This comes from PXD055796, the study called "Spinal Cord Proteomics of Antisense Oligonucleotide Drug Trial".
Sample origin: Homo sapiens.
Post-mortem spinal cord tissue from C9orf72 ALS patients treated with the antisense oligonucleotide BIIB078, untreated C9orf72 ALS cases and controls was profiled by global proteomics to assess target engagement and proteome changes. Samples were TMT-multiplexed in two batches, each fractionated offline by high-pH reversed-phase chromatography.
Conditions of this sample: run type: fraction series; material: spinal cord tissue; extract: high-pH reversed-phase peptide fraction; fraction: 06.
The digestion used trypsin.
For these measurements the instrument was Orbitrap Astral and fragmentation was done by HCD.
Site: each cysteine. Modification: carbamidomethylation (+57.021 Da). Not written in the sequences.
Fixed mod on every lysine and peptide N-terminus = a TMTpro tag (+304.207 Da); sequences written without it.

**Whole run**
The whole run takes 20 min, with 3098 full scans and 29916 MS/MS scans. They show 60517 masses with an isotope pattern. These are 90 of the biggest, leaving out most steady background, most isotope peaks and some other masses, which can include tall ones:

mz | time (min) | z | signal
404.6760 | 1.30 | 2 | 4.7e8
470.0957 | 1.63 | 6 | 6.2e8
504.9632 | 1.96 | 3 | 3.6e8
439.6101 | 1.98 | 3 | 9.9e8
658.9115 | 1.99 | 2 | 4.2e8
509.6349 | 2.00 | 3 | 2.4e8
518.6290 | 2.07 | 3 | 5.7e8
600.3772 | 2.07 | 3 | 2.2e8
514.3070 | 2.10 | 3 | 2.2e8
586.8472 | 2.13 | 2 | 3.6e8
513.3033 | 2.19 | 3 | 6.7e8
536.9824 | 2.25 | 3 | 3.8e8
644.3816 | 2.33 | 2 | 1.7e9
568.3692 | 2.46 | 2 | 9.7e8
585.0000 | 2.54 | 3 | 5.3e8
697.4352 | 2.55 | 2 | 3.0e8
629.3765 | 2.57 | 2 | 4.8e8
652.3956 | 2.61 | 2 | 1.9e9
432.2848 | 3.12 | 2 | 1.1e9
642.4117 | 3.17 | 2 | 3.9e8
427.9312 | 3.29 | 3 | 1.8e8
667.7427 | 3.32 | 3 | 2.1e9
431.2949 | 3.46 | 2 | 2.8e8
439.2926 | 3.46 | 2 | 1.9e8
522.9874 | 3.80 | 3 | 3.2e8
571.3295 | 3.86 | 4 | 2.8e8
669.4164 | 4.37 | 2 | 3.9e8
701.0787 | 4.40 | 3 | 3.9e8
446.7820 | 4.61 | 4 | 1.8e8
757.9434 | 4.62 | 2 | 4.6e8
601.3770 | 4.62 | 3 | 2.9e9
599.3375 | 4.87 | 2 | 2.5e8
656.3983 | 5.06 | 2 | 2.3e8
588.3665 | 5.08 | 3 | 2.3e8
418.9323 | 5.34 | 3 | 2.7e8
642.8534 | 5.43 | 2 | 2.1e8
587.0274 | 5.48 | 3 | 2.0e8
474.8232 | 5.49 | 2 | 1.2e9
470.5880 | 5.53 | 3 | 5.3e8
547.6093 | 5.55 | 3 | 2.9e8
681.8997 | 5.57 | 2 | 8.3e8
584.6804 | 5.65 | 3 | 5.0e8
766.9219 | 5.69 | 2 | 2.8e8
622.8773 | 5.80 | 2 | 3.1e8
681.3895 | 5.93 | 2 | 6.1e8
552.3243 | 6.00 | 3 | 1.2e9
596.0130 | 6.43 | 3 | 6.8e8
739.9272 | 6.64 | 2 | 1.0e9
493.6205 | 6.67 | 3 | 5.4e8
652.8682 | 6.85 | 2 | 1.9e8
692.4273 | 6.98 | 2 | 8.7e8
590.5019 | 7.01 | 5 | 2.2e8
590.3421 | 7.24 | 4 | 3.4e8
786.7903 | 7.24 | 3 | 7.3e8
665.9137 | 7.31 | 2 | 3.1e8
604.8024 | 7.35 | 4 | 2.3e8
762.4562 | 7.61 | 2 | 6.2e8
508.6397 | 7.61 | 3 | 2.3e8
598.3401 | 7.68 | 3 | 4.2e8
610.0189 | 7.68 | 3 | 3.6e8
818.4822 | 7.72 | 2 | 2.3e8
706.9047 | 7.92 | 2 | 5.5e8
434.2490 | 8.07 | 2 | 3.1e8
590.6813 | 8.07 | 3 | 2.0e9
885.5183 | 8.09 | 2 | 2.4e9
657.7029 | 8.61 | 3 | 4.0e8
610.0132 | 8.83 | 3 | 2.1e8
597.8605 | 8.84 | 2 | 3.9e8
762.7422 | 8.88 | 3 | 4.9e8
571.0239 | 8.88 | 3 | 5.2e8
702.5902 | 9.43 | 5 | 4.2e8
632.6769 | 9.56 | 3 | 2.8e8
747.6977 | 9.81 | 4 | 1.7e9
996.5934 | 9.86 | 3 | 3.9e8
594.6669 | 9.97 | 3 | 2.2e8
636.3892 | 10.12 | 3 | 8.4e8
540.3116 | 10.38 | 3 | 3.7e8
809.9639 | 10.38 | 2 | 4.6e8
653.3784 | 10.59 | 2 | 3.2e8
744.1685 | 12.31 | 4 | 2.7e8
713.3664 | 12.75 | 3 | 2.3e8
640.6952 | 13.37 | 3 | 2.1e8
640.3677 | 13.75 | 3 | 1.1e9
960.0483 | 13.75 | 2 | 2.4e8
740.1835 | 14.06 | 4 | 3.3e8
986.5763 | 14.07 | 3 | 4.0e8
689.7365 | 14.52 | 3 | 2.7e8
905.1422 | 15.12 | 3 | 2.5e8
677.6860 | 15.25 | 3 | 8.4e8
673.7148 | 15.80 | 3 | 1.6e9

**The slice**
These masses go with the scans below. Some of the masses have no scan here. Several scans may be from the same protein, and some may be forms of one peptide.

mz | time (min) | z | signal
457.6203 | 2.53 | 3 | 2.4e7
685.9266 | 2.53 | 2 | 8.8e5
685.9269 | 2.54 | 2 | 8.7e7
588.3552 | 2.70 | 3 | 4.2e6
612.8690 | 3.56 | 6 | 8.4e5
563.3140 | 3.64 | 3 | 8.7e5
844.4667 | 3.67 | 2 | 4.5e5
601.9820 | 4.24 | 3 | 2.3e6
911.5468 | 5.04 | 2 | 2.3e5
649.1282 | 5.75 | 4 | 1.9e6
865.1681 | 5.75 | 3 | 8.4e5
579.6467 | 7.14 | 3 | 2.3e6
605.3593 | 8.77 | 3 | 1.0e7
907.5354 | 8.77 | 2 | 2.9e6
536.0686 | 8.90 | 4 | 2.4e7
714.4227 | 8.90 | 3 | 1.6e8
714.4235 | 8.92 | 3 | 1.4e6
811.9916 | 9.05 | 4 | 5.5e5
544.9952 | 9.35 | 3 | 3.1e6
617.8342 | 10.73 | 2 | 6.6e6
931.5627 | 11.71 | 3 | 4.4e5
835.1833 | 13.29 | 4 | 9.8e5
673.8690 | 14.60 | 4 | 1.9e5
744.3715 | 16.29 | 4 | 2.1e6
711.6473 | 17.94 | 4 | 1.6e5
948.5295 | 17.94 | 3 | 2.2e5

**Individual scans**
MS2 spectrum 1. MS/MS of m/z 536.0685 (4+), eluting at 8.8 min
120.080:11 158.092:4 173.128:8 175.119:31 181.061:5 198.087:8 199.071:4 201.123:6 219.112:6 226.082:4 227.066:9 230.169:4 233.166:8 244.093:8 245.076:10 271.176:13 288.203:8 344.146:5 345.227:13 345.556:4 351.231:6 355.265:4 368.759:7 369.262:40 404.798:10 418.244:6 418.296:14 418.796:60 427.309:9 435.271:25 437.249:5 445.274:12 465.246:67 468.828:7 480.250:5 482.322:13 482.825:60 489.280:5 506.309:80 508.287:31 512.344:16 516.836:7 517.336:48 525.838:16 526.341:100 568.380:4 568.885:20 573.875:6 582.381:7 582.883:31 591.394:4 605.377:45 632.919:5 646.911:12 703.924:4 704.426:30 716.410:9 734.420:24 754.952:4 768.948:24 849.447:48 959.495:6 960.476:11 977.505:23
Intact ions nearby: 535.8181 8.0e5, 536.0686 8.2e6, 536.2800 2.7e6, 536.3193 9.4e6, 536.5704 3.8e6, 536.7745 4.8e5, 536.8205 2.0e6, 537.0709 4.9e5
Fragment assignments: 120.080 [immonium F] | 158.092 [y(1)-NH3+] | 173.128 [int(SL-CO)] | 175.119 [y(1)+] | 201.123 [int(SL)] | 219.112 [int(AF)] | 227.066 [int(DE-H2O)] | 244.093 [int(QD)] | 245.076 [int(DE)] | 271.176 [y(2)-NH3+] | 288.203 [y(2)+] | 344.146 [int(DEV)] | 369.262 [b(1)++] | 418.244 [y(3)-NH3+] | 418.796 [b(2)++] | 435.271 [y(3)+] | 480.250 [y(8)-H2O++] | 482.825 [b(3)++] | 489.280 [y(4)-NH3+] | 506.309 [y(4)+] | 517.336 [b(4)-H2O++] | 526.341 [b(4)++] | 573.875 [b(5)-H2O++] | 582.883 [b(5)++] | 605.377 [y(5)+] | 646.911 [b(6)++] | 704.426 [b(7)++] | 716.410 [y(6)-H2O+] | 734.420 [y(6)+] | 768.948 [b(8)++] | 849.447 [y(7)+] | 959.495 [y(8)-H2O+] | 960.476 [y(8)-NH3+] | 977.505 [y(8)+]
Possible peptides:
#1 KVQSLQDEVAFLR (0.99)

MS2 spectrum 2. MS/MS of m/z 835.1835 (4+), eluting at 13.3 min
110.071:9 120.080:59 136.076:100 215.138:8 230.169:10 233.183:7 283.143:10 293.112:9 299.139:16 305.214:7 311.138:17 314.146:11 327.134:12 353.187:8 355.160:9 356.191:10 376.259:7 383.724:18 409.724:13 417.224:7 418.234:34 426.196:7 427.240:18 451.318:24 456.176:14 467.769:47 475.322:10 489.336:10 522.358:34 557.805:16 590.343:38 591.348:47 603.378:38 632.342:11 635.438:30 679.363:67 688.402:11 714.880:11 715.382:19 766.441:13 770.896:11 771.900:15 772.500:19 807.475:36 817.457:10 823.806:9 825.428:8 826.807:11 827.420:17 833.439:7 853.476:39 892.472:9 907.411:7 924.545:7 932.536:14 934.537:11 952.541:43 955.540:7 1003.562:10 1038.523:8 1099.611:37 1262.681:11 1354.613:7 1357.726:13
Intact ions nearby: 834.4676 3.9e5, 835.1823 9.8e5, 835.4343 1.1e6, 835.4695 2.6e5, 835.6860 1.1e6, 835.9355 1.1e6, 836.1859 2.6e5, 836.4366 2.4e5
Fragment assignments: 110.071 [immonium H] | 120.080 [immonium F] | 136.076 [immonium Y] | 283.143 [int(FY-CO)] | 293.112 [int(YE)] | 299.139 [int(YY-CO)] | 305.214 [intact tag] | 311.138 [int(FY)] | 314.146 [int(QNA)] | 327.134 [int(YY)] | 355.160 [int(PEQ)] | 356.191 [int(IQN)] | 426.196 [int(APEQ)] | 451.318 [y(1)+] | 456.176 [int(YYE)] | 489.336 [b(2)+] | 522.358 [y(2)+] | 557.805 [y(7)-NH3++] | 603.378 [b(3)+] | 635.438 [y(3)+] | 679.363 [y(9)++] | 714.880 [y(10)++] | 715.382 [y(10)++ 13C] | 766.441 [b(4)+] | 771.900 [y(11)++] | 772.500 [y(4)+] | 827.420 [y(12)-NH3++] | 853.476 [b(5)+] | 892.472 [y(13)++] | 924.545 [a(6)+] | 932.536 [y(5)+] | 934.537 [b(6)-H2O+] | 952.541 [b(6)+] | 1003.562 [y(6)+] | 1038.523 [y(15)++] | 1099.611 [b(7)+] | 1262.681 [b(8)+] | 1357.726 [y(9)+]
Possible peptides:
#1 ALNYSVFYYEIQNAPEQACHLAK (0.99)

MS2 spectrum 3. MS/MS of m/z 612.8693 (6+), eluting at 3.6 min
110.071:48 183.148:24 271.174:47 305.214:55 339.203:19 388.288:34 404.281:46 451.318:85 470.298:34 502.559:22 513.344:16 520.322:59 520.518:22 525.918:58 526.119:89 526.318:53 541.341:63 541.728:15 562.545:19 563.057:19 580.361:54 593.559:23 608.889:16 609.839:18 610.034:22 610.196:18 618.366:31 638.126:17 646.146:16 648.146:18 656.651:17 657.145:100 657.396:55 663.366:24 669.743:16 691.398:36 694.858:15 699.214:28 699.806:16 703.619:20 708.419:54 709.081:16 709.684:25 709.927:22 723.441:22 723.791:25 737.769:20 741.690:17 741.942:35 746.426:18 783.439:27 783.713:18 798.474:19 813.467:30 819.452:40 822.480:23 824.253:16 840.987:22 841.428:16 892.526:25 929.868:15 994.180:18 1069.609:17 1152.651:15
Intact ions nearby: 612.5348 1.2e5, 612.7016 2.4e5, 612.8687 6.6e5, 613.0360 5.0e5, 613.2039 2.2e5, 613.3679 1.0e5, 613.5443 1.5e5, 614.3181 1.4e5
Fragment assignments: 110.071 [immonium H] | 271.174 [b(2)++] | 305.214 [intact tag] | 339.203 [int(PLQ)] | 404.281 [b(1)+] | 451.318 [y(1)+] | 513.344 [a(2)+] | 541.341 [b(2)+] | 580.361 [y(2)+] | 669.743 [b(9)+++] | 691.398 [y(3)-NH3+] | 708.419 [y(3)+] | 723.441 [b(7)++] | 819.452 [y(4)-NH3+]
Possible peptides:
#1 VHLEKETKEEGKPLQQEK via the M+1 peak (0.90)

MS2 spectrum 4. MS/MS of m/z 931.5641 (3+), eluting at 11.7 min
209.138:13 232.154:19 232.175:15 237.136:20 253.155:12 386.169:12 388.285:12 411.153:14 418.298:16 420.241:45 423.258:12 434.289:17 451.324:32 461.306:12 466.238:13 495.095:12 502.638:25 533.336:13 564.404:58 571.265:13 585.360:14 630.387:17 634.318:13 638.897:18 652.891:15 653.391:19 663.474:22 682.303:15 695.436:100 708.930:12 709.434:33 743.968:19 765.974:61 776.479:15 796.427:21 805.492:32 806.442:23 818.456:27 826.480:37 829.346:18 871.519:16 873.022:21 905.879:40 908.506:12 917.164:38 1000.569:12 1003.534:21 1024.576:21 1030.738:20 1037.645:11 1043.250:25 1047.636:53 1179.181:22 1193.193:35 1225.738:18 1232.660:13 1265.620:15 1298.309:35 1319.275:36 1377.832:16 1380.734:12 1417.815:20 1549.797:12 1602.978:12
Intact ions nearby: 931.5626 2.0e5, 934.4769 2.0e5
Fragment assignments: 420.241 [b(1)+] | 434.289 [y(1)-NH3+] | 451.324 [y(1)+] | 533.336 [b(2)+] | 564.404 [y(2)+] | 652.891 [b(6)++] | 653.391 [b(6)++ 13C] | 663.474 [y(3)+] | 709.434 [b(7)++] | 765.974 [b(8)++] | 873.022 [b(10)++] | 1047.636 [y(7)+]
Possible peptides:
#1 DIKPQNLLVDPDTAVLK via the M+1 peak (0.75)
#2 DLKPQNLLINERGELK (0.10)

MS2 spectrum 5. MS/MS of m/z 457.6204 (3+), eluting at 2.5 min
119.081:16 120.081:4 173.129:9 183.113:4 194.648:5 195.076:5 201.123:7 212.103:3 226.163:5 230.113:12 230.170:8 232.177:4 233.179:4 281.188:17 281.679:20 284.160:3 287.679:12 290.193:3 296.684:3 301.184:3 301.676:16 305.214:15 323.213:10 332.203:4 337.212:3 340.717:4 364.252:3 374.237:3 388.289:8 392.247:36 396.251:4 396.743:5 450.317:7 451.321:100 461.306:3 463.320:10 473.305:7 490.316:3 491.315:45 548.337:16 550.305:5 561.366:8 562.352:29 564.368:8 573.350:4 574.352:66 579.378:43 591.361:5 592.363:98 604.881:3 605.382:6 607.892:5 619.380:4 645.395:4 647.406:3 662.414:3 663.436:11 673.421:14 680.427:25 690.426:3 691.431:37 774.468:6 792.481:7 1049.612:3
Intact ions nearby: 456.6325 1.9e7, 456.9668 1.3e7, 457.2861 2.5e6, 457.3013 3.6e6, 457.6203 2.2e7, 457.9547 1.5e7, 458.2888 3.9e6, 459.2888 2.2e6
Fragment assignments: 173.129 [int(VT-CO)] | 183.113 [int(VT-H2O)] | 201.123 [int(VT)] | 212.103 [int(TQ-H2O)] | 226.163 [y(1)++] | 230.113 [int(TQ)] | 281.679 [y(2)-NH3++] | 290.193 [y(2)++] | 305.214 [intact tag] | 332.203 [y(3)-NH3++] | 340.717 [y(3)++] | 364.252 [a(1)+] | 392.247 [b(1)+] | 451.321 [y(1)+] | 463.320 [a(2)+] | 473.305 [b(2)-H2O+] | 491.315 [b(2)+] | 561.366 [y(2)-H2O+] | 562.352 [y(2)-NH3+] | 564.368 [a(3)+] | 574.352 [b(3)-H2O+] | 579.378 [y(2)+] | 592.363 [b(3)+] | 662.414 [y(3)-H2O+] | 663.436 [a(4)+] | 673.421 [b(4)-H2O+] | 680.427 [y(3)+] | 691.431 [b(4)+] | 774.468 [b(5)-H2O+] | 792.481 [b(5)+]
Possible peptides:
#1 SVTVTQK (0.99)

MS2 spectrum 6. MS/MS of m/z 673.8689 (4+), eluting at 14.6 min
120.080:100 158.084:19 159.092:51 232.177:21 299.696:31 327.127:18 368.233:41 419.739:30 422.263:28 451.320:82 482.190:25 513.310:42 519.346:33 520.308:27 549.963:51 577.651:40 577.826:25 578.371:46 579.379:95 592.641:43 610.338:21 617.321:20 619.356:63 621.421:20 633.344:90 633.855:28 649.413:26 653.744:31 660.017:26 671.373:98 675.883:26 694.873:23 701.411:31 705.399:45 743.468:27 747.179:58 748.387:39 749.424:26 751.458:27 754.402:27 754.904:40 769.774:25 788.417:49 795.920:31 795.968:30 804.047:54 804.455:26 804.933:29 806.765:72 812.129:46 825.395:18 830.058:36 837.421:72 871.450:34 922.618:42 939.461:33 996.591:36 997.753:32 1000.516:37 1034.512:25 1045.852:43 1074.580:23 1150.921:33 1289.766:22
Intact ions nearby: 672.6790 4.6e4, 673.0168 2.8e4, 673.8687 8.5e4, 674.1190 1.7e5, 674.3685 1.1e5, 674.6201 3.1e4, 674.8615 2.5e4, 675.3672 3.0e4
Fragment assignments: 120.080 [immonium F] | 159.092 [immonium W] | 419.739 [b(5)++] | 451.320 [y(1)+] | 579.379 [y(3)+] | 633.344 [b(9)++] | 701.411 [b(4)+] | 705.399 [y(10)-H2O++] | 751.458 [y(5)+] | 754.402 [b(11)++] | 754.904 [b(11)++ 13C] | 795.920 [b(12)-H2O++] | 804.933 [b(12)++]
Possible peptides:
#1 APIDHGLEQLETWFTAGAK (0.90)

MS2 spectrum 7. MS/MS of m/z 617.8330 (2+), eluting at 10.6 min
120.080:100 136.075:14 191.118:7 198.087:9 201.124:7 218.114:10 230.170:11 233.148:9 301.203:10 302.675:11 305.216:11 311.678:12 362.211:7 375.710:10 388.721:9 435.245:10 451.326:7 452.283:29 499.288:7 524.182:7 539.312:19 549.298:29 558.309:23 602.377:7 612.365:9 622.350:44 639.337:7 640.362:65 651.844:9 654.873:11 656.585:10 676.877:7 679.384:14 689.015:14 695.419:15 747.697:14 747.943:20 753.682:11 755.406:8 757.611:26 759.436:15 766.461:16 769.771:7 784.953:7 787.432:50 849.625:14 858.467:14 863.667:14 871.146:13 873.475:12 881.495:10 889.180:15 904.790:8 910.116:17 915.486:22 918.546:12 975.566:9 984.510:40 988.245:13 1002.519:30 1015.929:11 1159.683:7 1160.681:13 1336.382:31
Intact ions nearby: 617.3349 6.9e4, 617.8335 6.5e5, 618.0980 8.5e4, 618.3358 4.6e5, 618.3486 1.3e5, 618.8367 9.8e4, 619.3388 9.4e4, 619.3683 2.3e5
Fragment assignments: 120.080 [immonium F] | 201.124 [int(SI)] | 233.148 [y(2)+] | 305.216 [intact tag] | 452.283 [b(1)+] | 539.312 [b(2)+] | 612.365 [a(3)+] | 622.350 [b(3)-H2O+] | 640.362 [b(3)+] | 759.436 [a(4)+] | 787.432 [b(4)+] | 858.467 [b(5)+] | 915.486 [b(6)+] | 984.510 [b(7)-H2O+] | 1002.519 [b(7)+]
Possible peptides:
#1 FSTFAGSIT (0.99)

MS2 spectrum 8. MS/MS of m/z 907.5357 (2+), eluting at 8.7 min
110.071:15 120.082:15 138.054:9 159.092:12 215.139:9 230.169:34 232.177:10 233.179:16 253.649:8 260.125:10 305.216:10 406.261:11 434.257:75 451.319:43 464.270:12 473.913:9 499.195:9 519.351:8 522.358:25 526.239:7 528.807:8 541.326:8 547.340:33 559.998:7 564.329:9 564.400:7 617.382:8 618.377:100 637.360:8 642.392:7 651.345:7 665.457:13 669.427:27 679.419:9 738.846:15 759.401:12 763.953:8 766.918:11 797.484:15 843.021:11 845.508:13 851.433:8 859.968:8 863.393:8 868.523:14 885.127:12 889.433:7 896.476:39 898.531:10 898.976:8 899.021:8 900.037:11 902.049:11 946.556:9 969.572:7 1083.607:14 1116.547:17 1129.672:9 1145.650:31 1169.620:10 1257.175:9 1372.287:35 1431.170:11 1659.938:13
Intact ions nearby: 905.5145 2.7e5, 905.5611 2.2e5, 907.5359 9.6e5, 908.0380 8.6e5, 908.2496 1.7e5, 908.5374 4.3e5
Fragment assignments: 120.082 [immonium F] | 305.216 [intact tag] | 406.261 [a(1)+] | 434.257 [b(1)+] | 451.319 [y(1)+] | 519.351 [a(2)+] | 522.358 [y(2)+] | 547.340 [b(2)+] | 618.377 [b(3)+] | 669.427 [y(3)+] | 797.484 [y(4)+] | 845.508 [b(5)+] | 868.523 [y(5)+] | 898.531 [p-H2O++] | 899.021 [p-NH3++] | 946.556 [b(6)+] | 969.572 [y(6)+] | 1083.607 [y(7)+] | 1145.650 [b(8)+]
Possible peptides:
#1 ELALNTAQFAK (0.99)

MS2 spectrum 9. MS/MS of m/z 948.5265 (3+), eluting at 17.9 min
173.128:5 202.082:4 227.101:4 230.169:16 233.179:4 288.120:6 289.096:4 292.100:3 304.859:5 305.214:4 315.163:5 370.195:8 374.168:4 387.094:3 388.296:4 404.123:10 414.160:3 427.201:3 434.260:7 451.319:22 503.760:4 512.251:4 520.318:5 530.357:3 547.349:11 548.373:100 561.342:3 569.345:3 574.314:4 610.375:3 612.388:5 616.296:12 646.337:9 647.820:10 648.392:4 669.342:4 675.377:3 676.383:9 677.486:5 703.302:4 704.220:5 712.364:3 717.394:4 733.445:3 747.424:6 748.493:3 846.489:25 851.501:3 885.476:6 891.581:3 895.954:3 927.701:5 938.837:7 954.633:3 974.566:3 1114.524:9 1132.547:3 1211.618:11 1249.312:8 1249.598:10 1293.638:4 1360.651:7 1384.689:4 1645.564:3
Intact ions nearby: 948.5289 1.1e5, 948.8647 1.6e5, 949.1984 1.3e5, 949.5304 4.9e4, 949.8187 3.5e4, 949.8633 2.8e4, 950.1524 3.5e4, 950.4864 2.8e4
Fragment assignments: 305.214 [intact tag] | 404.123 [int(CQD)] | 434.260 [b(1)+] | 451.319 [y(1)+] | 547.349 [b(2)+] | 648.392 [y(8)++] | 676.383 [b(3)+] | 677.486 [y(3)+] | 747.424 [b(4)+] | 846.489 [b(5)+] | 1249.598 [b(8)+]
Possible peptides:
#1 ELEAVCQDVLSLLDNYLIK (0.99)

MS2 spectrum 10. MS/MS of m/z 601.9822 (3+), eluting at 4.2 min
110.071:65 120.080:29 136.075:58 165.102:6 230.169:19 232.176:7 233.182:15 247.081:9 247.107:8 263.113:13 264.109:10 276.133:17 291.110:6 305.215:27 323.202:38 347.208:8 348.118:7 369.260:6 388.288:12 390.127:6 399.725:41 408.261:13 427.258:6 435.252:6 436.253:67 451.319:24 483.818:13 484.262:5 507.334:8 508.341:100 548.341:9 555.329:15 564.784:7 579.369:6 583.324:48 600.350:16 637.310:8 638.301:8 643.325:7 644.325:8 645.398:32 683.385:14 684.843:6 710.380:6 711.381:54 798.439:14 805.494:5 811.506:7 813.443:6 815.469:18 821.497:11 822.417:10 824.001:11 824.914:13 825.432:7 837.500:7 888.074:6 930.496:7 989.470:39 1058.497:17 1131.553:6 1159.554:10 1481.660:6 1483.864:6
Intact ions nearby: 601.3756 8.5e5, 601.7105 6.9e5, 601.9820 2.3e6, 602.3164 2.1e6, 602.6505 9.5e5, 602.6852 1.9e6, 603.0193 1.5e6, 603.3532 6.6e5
Fragment assignments: no assignments
Possible peptides: unknown

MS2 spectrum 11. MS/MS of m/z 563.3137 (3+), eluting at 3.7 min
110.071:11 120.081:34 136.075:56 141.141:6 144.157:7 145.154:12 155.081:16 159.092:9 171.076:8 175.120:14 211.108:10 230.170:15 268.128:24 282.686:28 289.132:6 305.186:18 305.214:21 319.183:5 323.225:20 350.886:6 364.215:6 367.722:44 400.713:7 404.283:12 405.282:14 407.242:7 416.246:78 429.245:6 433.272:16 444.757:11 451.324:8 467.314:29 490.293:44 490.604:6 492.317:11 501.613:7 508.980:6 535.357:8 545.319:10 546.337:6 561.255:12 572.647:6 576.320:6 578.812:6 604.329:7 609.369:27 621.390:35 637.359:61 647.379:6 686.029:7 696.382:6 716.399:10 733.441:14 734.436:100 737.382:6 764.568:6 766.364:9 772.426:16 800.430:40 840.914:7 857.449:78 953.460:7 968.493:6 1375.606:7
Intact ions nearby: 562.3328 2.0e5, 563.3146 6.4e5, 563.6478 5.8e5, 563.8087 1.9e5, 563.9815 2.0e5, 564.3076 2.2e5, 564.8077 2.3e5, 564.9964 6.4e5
Fragment assignments: 120.081 [immonium F] | 136.075 [immonium Y] | 155.081 [int(GP)] | 171.076 [int(P(ox)G)] | 211.108 [int(PP(ox))] | 268.128 [int(GPP(ox))] | 282.686 [y(2)++] | 305.214 [intact tag] | 367.722 [y(4)++] | 405.282 [a(1)+] | 416.246 [y(5)++] | 433.272 [b(1)+] | 444.757 [y(6)++] | 451.324 [y(1)+] | 490.293 [b(2)+] | 609.369 [a(3)+] | 621.390 [y(3)+] | 637.359 [b(3)+] | 734.436 [y(4)+] | 772.426 [a(4)+] | 800.430 [b(4)+] | 857.449 [b(5)+]
Possible peptides:
#1 QGFYGPP(ox)GP(ox)K (0.90)

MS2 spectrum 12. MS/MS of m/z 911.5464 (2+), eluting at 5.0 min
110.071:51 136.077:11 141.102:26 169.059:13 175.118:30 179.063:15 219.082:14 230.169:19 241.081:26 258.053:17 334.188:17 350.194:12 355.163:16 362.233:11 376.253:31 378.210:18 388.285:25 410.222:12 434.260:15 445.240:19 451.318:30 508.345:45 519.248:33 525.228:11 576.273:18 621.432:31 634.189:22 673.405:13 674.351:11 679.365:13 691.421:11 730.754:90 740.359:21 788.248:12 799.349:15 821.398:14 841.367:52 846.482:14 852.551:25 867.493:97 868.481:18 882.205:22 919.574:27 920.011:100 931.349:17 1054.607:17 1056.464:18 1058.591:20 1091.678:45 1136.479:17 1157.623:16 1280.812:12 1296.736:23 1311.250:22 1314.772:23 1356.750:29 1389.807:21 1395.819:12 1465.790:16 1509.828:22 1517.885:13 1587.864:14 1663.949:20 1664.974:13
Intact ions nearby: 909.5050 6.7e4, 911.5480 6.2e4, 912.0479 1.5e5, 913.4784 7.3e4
Fragment assignments: 451.318 [y(1)+] | 508.345 [y(2)+] | 621.432 [y(3)+] | 852.551 [b(2)+] | 1314.772 [b(6)+]
Possible peptides:
#1 DKTTM(ox)LGK (0.40)
#2 KDDSFLGK (0.15)

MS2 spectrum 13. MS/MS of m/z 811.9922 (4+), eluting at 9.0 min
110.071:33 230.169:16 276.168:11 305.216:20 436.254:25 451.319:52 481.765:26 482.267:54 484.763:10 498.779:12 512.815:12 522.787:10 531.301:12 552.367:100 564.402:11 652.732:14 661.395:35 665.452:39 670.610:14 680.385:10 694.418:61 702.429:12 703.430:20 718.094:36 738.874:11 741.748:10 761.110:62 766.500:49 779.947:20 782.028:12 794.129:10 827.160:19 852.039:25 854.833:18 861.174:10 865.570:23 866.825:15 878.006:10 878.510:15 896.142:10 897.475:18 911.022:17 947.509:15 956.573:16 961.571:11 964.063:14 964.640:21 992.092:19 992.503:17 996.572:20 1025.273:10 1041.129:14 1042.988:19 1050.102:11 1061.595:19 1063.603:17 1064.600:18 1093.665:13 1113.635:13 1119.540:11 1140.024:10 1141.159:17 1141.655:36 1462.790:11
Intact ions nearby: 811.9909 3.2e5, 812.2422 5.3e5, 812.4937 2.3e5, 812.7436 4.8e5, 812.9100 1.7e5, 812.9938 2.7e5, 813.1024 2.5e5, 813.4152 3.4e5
Fragment assignments: 305.216 [intact tag] | 451.319 [y(1)+] | 512.815 [b(4)++] | 552.367 [y(2)+] | 661.395 [b(10)+++] | 665.452 [y(3)+] | 694.418 [b(11)+++] | 718.094 [b(12)+++] | 761.110 [b(13)+++] | 766.500 [y(4)+] | 794.129 [b(14)+++] | 827.160 [b(15)+++] | 865.570 [y(5)+] | 964.640 [y(6)+] | 1041.129 [b(11)++] | 1093.665 [y(7)+] | 1141.159 [b(13)++] | 1141.655 [b(13)++ 13C]
Possible peptides:
#1 KAESPVKEEAVAEVVTITK (0.99)

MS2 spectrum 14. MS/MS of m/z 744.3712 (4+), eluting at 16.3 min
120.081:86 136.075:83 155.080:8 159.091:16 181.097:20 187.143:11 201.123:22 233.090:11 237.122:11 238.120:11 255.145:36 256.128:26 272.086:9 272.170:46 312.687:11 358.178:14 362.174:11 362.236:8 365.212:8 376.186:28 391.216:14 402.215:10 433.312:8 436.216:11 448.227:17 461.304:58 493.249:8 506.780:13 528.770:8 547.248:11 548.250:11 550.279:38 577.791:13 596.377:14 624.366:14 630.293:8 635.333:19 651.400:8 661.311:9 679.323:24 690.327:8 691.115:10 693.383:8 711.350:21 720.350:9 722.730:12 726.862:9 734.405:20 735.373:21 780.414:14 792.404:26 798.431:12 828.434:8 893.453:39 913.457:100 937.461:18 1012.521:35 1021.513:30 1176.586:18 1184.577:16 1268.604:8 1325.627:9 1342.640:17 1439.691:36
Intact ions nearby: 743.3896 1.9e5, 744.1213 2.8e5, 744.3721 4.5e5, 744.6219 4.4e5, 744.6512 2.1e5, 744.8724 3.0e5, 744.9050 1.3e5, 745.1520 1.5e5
Fragment assignments: 120.081 [immonium F] | 136.075 [immonium Y] | 155.080 [int(PG)] | 255.145 [y(2)-NH3+] | 256.128 [int(PGT)] | 272.170 [y(2)+] | 362.236 [b(1)+] | 376.186 [int(FDI)] | 402.215 [y(3)-NH3+] | 433.312 [a(2)+] | 461.304 [b(2)+] | 547.248 [int(PGTYQ)] | 548.250 [int(PGTYQ) 13C] | 550.279 [y(4)+] | 596.377 [a(3)+] | 624.366 [b(3)+] | 661.311 [y(5)-H2O+] | 679.323 [y(5)+] | 693.383 [b(4)-H2O+] | 711.350 [y(12)-H2O++] | 720.350 [y(12)++] | 780.414 [b(5)-H2O+] | 792.404 [y(6)+] | 798.431 [b(5)+] | 893.453 [y(7)+] | 913.457 [b(6)+] | 1012.521 [b(7)+] | 1021.513 [y(8)+] | 1184.577 [y(9)+] | 1268.604 [y(10)-NH3+] | 1325.627 [y(11)-NH3+] | 1342.640 [y(11)+] | 1439.691 [y(12)+]
Possible peptides:
#1 GVYSSDVFDIFPGTYQTLEMFPR via the M+1 peak (0.99)

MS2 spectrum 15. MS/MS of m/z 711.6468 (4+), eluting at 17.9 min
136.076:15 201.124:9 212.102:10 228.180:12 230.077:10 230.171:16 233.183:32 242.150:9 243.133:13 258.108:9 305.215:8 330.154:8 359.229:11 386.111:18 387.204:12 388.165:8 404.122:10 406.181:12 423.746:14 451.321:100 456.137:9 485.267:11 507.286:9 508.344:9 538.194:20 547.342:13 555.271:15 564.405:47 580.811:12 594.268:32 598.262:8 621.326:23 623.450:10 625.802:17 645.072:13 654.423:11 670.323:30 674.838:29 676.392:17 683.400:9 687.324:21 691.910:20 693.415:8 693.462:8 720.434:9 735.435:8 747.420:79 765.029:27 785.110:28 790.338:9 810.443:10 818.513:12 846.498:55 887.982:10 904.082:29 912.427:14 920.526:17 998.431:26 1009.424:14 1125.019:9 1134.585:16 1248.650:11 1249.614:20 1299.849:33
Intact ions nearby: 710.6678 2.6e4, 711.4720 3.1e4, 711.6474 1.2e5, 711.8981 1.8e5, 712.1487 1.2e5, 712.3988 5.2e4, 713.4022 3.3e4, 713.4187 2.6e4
Same neutral mass as scan 9, in a different charge state and at about the same time. Shared peaks include that scan's b(2)+, b(3)+, b(4)+, b(5)+, b(8)+ and y(1)+.
Fragment assignments: 136.076 [immonium Y] | 305.215 [intact tag] | 388.165 [int(VCQ)] | 404.122 [int(CQD)] | 451.321 [y(1)+] | 547.342 [b(2)+] | 564.405 [y(2)+] | 676.392 [b(3)+] | 683.400 [y(9)-NH3++] | 691.910 [y(9)++] | 747.420 [b(4)+] | 846.498 [b(5)+] | 1134.585 [b(7)+] | 1249.614 [b(8)+]
Possible peptides:
#1 ELEAVCQDVLSLLDNYLIK (0.99)

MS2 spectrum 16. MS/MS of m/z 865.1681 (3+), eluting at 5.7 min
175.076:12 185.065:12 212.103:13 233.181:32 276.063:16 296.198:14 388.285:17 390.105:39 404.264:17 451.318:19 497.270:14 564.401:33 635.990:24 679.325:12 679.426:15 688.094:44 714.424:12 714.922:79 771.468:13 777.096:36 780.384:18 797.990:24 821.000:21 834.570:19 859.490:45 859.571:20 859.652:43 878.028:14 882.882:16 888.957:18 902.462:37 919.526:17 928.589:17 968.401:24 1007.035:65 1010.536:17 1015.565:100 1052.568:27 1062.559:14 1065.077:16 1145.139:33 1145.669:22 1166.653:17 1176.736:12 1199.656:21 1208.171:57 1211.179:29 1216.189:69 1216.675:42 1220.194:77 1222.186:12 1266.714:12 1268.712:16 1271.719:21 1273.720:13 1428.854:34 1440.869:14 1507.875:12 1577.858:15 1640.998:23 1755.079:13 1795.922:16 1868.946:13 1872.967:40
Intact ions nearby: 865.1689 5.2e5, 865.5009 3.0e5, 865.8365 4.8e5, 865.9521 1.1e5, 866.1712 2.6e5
Fragment assignments: 390.105 [int(NCD)] | 451.318 [y(1)+] | 564.401 [y(2)+] | 679.426 [y(3)+] | 714.922 [b(7)++] | 771.468 [b(8)++] | 821.000 [b(9)++] | 834.570 [b(2)+] | 859.490 [p-NH3+++] | 878.028 [b(10)++] | 1007.035 [b(12)-NH3++] | 1015.565 [b(12)++] | 1052.568 [y(6)+] | 1428.854 [b(7)+] | 1640.998 [b(9)+]
Possible peptides:
#1 PKPRPEDIVNCDLK (0.99)

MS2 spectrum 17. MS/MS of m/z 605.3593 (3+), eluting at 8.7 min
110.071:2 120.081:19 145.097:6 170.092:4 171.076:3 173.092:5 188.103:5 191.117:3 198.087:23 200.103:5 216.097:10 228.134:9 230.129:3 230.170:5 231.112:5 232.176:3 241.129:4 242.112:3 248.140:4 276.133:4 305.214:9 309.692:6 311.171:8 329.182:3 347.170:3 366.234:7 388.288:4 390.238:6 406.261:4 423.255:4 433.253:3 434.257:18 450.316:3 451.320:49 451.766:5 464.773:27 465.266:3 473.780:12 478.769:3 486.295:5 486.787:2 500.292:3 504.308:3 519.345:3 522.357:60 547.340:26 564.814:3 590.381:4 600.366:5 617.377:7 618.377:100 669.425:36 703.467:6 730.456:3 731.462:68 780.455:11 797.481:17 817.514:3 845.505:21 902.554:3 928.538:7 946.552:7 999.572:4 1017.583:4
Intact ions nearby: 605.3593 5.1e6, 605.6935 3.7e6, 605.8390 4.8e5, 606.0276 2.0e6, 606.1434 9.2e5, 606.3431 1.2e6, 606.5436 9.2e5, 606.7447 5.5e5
Same neutral mass as scan 8, in a different charge state and at about the same time. The peaks in common include that scan's b(2)+, b(3)+, b(5)+, b(6)+, y(1)+, y(2)+, y(3)+ and y(4)+.
Fragment assignments: 120.081 [immonium F] | 145.097 [int(TA-CO)] | 173.092 [int(TA)] | 188.103 [int(NT-CO)] | 198.087 [int(NT-H2O)] | 200.103 [int(AQ)] | 216.097 [int(NT)] | 228.134 [int(LN)] | 248.140 [int(QF-CO)] | 276.133 [int(QF)] | 305.214 [intact tag] | 311.171 [int(LNT-H2O)] | 329.182 [int(LNT)] | 347.170 [int(AQF)] | 406.261 [a(1)+] | 434.257 [b(1)+] | 451.320 [y(1)+] | 519.345 [a(2)+] | 522.357 [y(2)+] | 547.340 [b(2)+] | 590.381 [a(3)+] | 600.366 [b(3)-H2O+] | 618.377 [b(3)+] | 669.425 [y(3)+] | 703.467 [a(4)+] | 731.462 [b(4)+] | 780.455 [y(4)-NH3+] | 797.481 [y(4)+] | 817.514 [a(5)+] | 845.505 [b(5)+] | 928.538 [b(6)-H2O+] | 946.552 [b(6)+] | 999.572 [b(7)-H2O+] | 1017.583 [b(7)+]
Possible peptides:
#1 ELALNTAQFAK (0.99)

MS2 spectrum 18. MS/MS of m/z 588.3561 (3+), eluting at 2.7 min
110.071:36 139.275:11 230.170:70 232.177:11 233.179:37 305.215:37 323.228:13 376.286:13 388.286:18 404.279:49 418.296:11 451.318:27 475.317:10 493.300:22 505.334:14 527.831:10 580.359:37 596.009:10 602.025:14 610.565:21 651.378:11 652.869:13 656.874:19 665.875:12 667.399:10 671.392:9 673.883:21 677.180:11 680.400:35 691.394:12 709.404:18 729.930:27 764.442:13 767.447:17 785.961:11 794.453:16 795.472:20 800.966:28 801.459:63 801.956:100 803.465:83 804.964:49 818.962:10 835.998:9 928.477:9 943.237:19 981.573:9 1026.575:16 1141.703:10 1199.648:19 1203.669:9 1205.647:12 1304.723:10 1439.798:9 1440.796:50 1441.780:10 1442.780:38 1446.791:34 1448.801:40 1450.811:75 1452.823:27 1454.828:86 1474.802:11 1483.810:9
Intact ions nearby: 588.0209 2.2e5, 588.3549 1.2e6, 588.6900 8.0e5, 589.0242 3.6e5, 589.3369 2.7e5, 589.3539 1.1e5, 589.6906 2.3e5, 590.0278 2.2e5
Fragment assignments: 305.215 [intact tag] | 376.286 [a(1)+] | 404.279 [b(1)+] | 451.318 [y(1)+] | 527.831 [b(4)++] | 580.359 [y(2)+] | 656.874 [b(6)++] | 671.392 [y(6)-H2O++] | 691.394 [y(3)-H2O+] | 709.404 [y(3)+] | 1141.703 [y(4)+]
Possible peptides:
#1 VSMKEEK (0.98)

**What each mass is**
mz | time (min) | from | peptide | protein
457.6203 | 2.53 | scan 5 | SVTVTQK | NEFM
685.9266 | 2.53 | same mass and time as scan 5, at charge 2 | SVTVTQK | NEFM
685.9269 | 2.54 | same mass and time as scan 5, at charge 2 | SVTVTQK | NEFM
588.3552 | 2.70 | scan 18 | VSMKEEK | NEFM
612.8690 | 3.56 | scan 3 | VHLEKETKEEGKPLQQEK via the M+1 peak | NEFM
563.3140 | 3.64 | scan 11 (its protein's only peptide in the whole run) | QGFYGPP(ox)GP(ox)K | COL16A1 (rests on one peptide)
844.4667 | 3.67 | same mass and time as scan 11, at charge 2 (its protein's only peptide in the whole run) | QGFYGPP(ox)GP(ox)K | COL16A1 (rests on one peptide)
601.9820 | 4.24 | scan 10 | no label | -
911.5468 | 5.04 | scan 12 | DKTTM(ox)LGK (only a guess) | -
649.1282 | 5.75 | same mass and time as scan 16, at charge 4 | PKPRPEDIVNCDLK | PARVA
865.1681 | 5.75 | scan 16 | PKPRPEDIVNCDLK | PARVA
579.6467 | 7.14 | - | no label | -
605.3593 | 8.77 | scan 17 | ELALNTAQFAK | SNX1
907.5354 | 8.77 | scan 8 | ELALNTAQFAK | SNX1
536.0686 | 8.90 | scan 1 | KVQSLQDEVAFLR | NEFM
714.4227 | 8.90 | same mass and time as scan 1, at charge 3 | KVQSLQDEVAFLR | NEFM
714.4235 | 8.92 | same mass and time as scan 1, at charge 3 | KVQSLQDEVAFLR | NEFM
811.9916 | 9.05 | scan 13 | KAESPVKEEAVAEVVTITK | NEFM
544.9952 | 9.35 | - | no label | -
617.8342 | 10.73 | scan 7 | FSTFAGSIT | NEFM
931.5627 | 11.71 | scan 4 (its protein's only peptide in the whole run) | DIKPQNLLVDPDTAVLK via the M+1 peak (uncertain) | GSK3A, if the peptide is right (rests on one peptide)
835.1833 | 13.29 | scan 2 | ALNYSVFYYEIQNAPEQACHLAK | YWHAG
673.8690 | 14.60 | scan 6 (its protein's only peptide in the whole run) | APIDHGLEQLETWFTAGAK | STAT2 (rests on one peptide)
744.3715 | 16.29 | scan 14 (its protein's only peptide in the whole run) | GVYSSDVFDIFPGTYQTLEMFPR via the M+1 peak | CP (rests on one peptide)
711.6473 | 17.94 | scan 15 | ELEAVCQDVLSLLDNYLIK | YWHAG
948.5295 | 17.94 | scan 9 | ELEAVCQDVLSLLDNYLIK | YWHAG

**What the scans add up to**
- Scans 1, 3, 5, 7, 13 and 18: 6 peptides of Neurofilament medium polypeptide (NEFM, P07197). These scans cover residues 223-235, 412-420, 482-488, 733-751, 755-772 and 876-882 of its 916 residues.
- Scans 2, 9 and 15: 2 peptides of 14-3-3 protein gamma (YWHAG, P61981). These scans cover residues 92-110 and 176-198 of its 247 residues.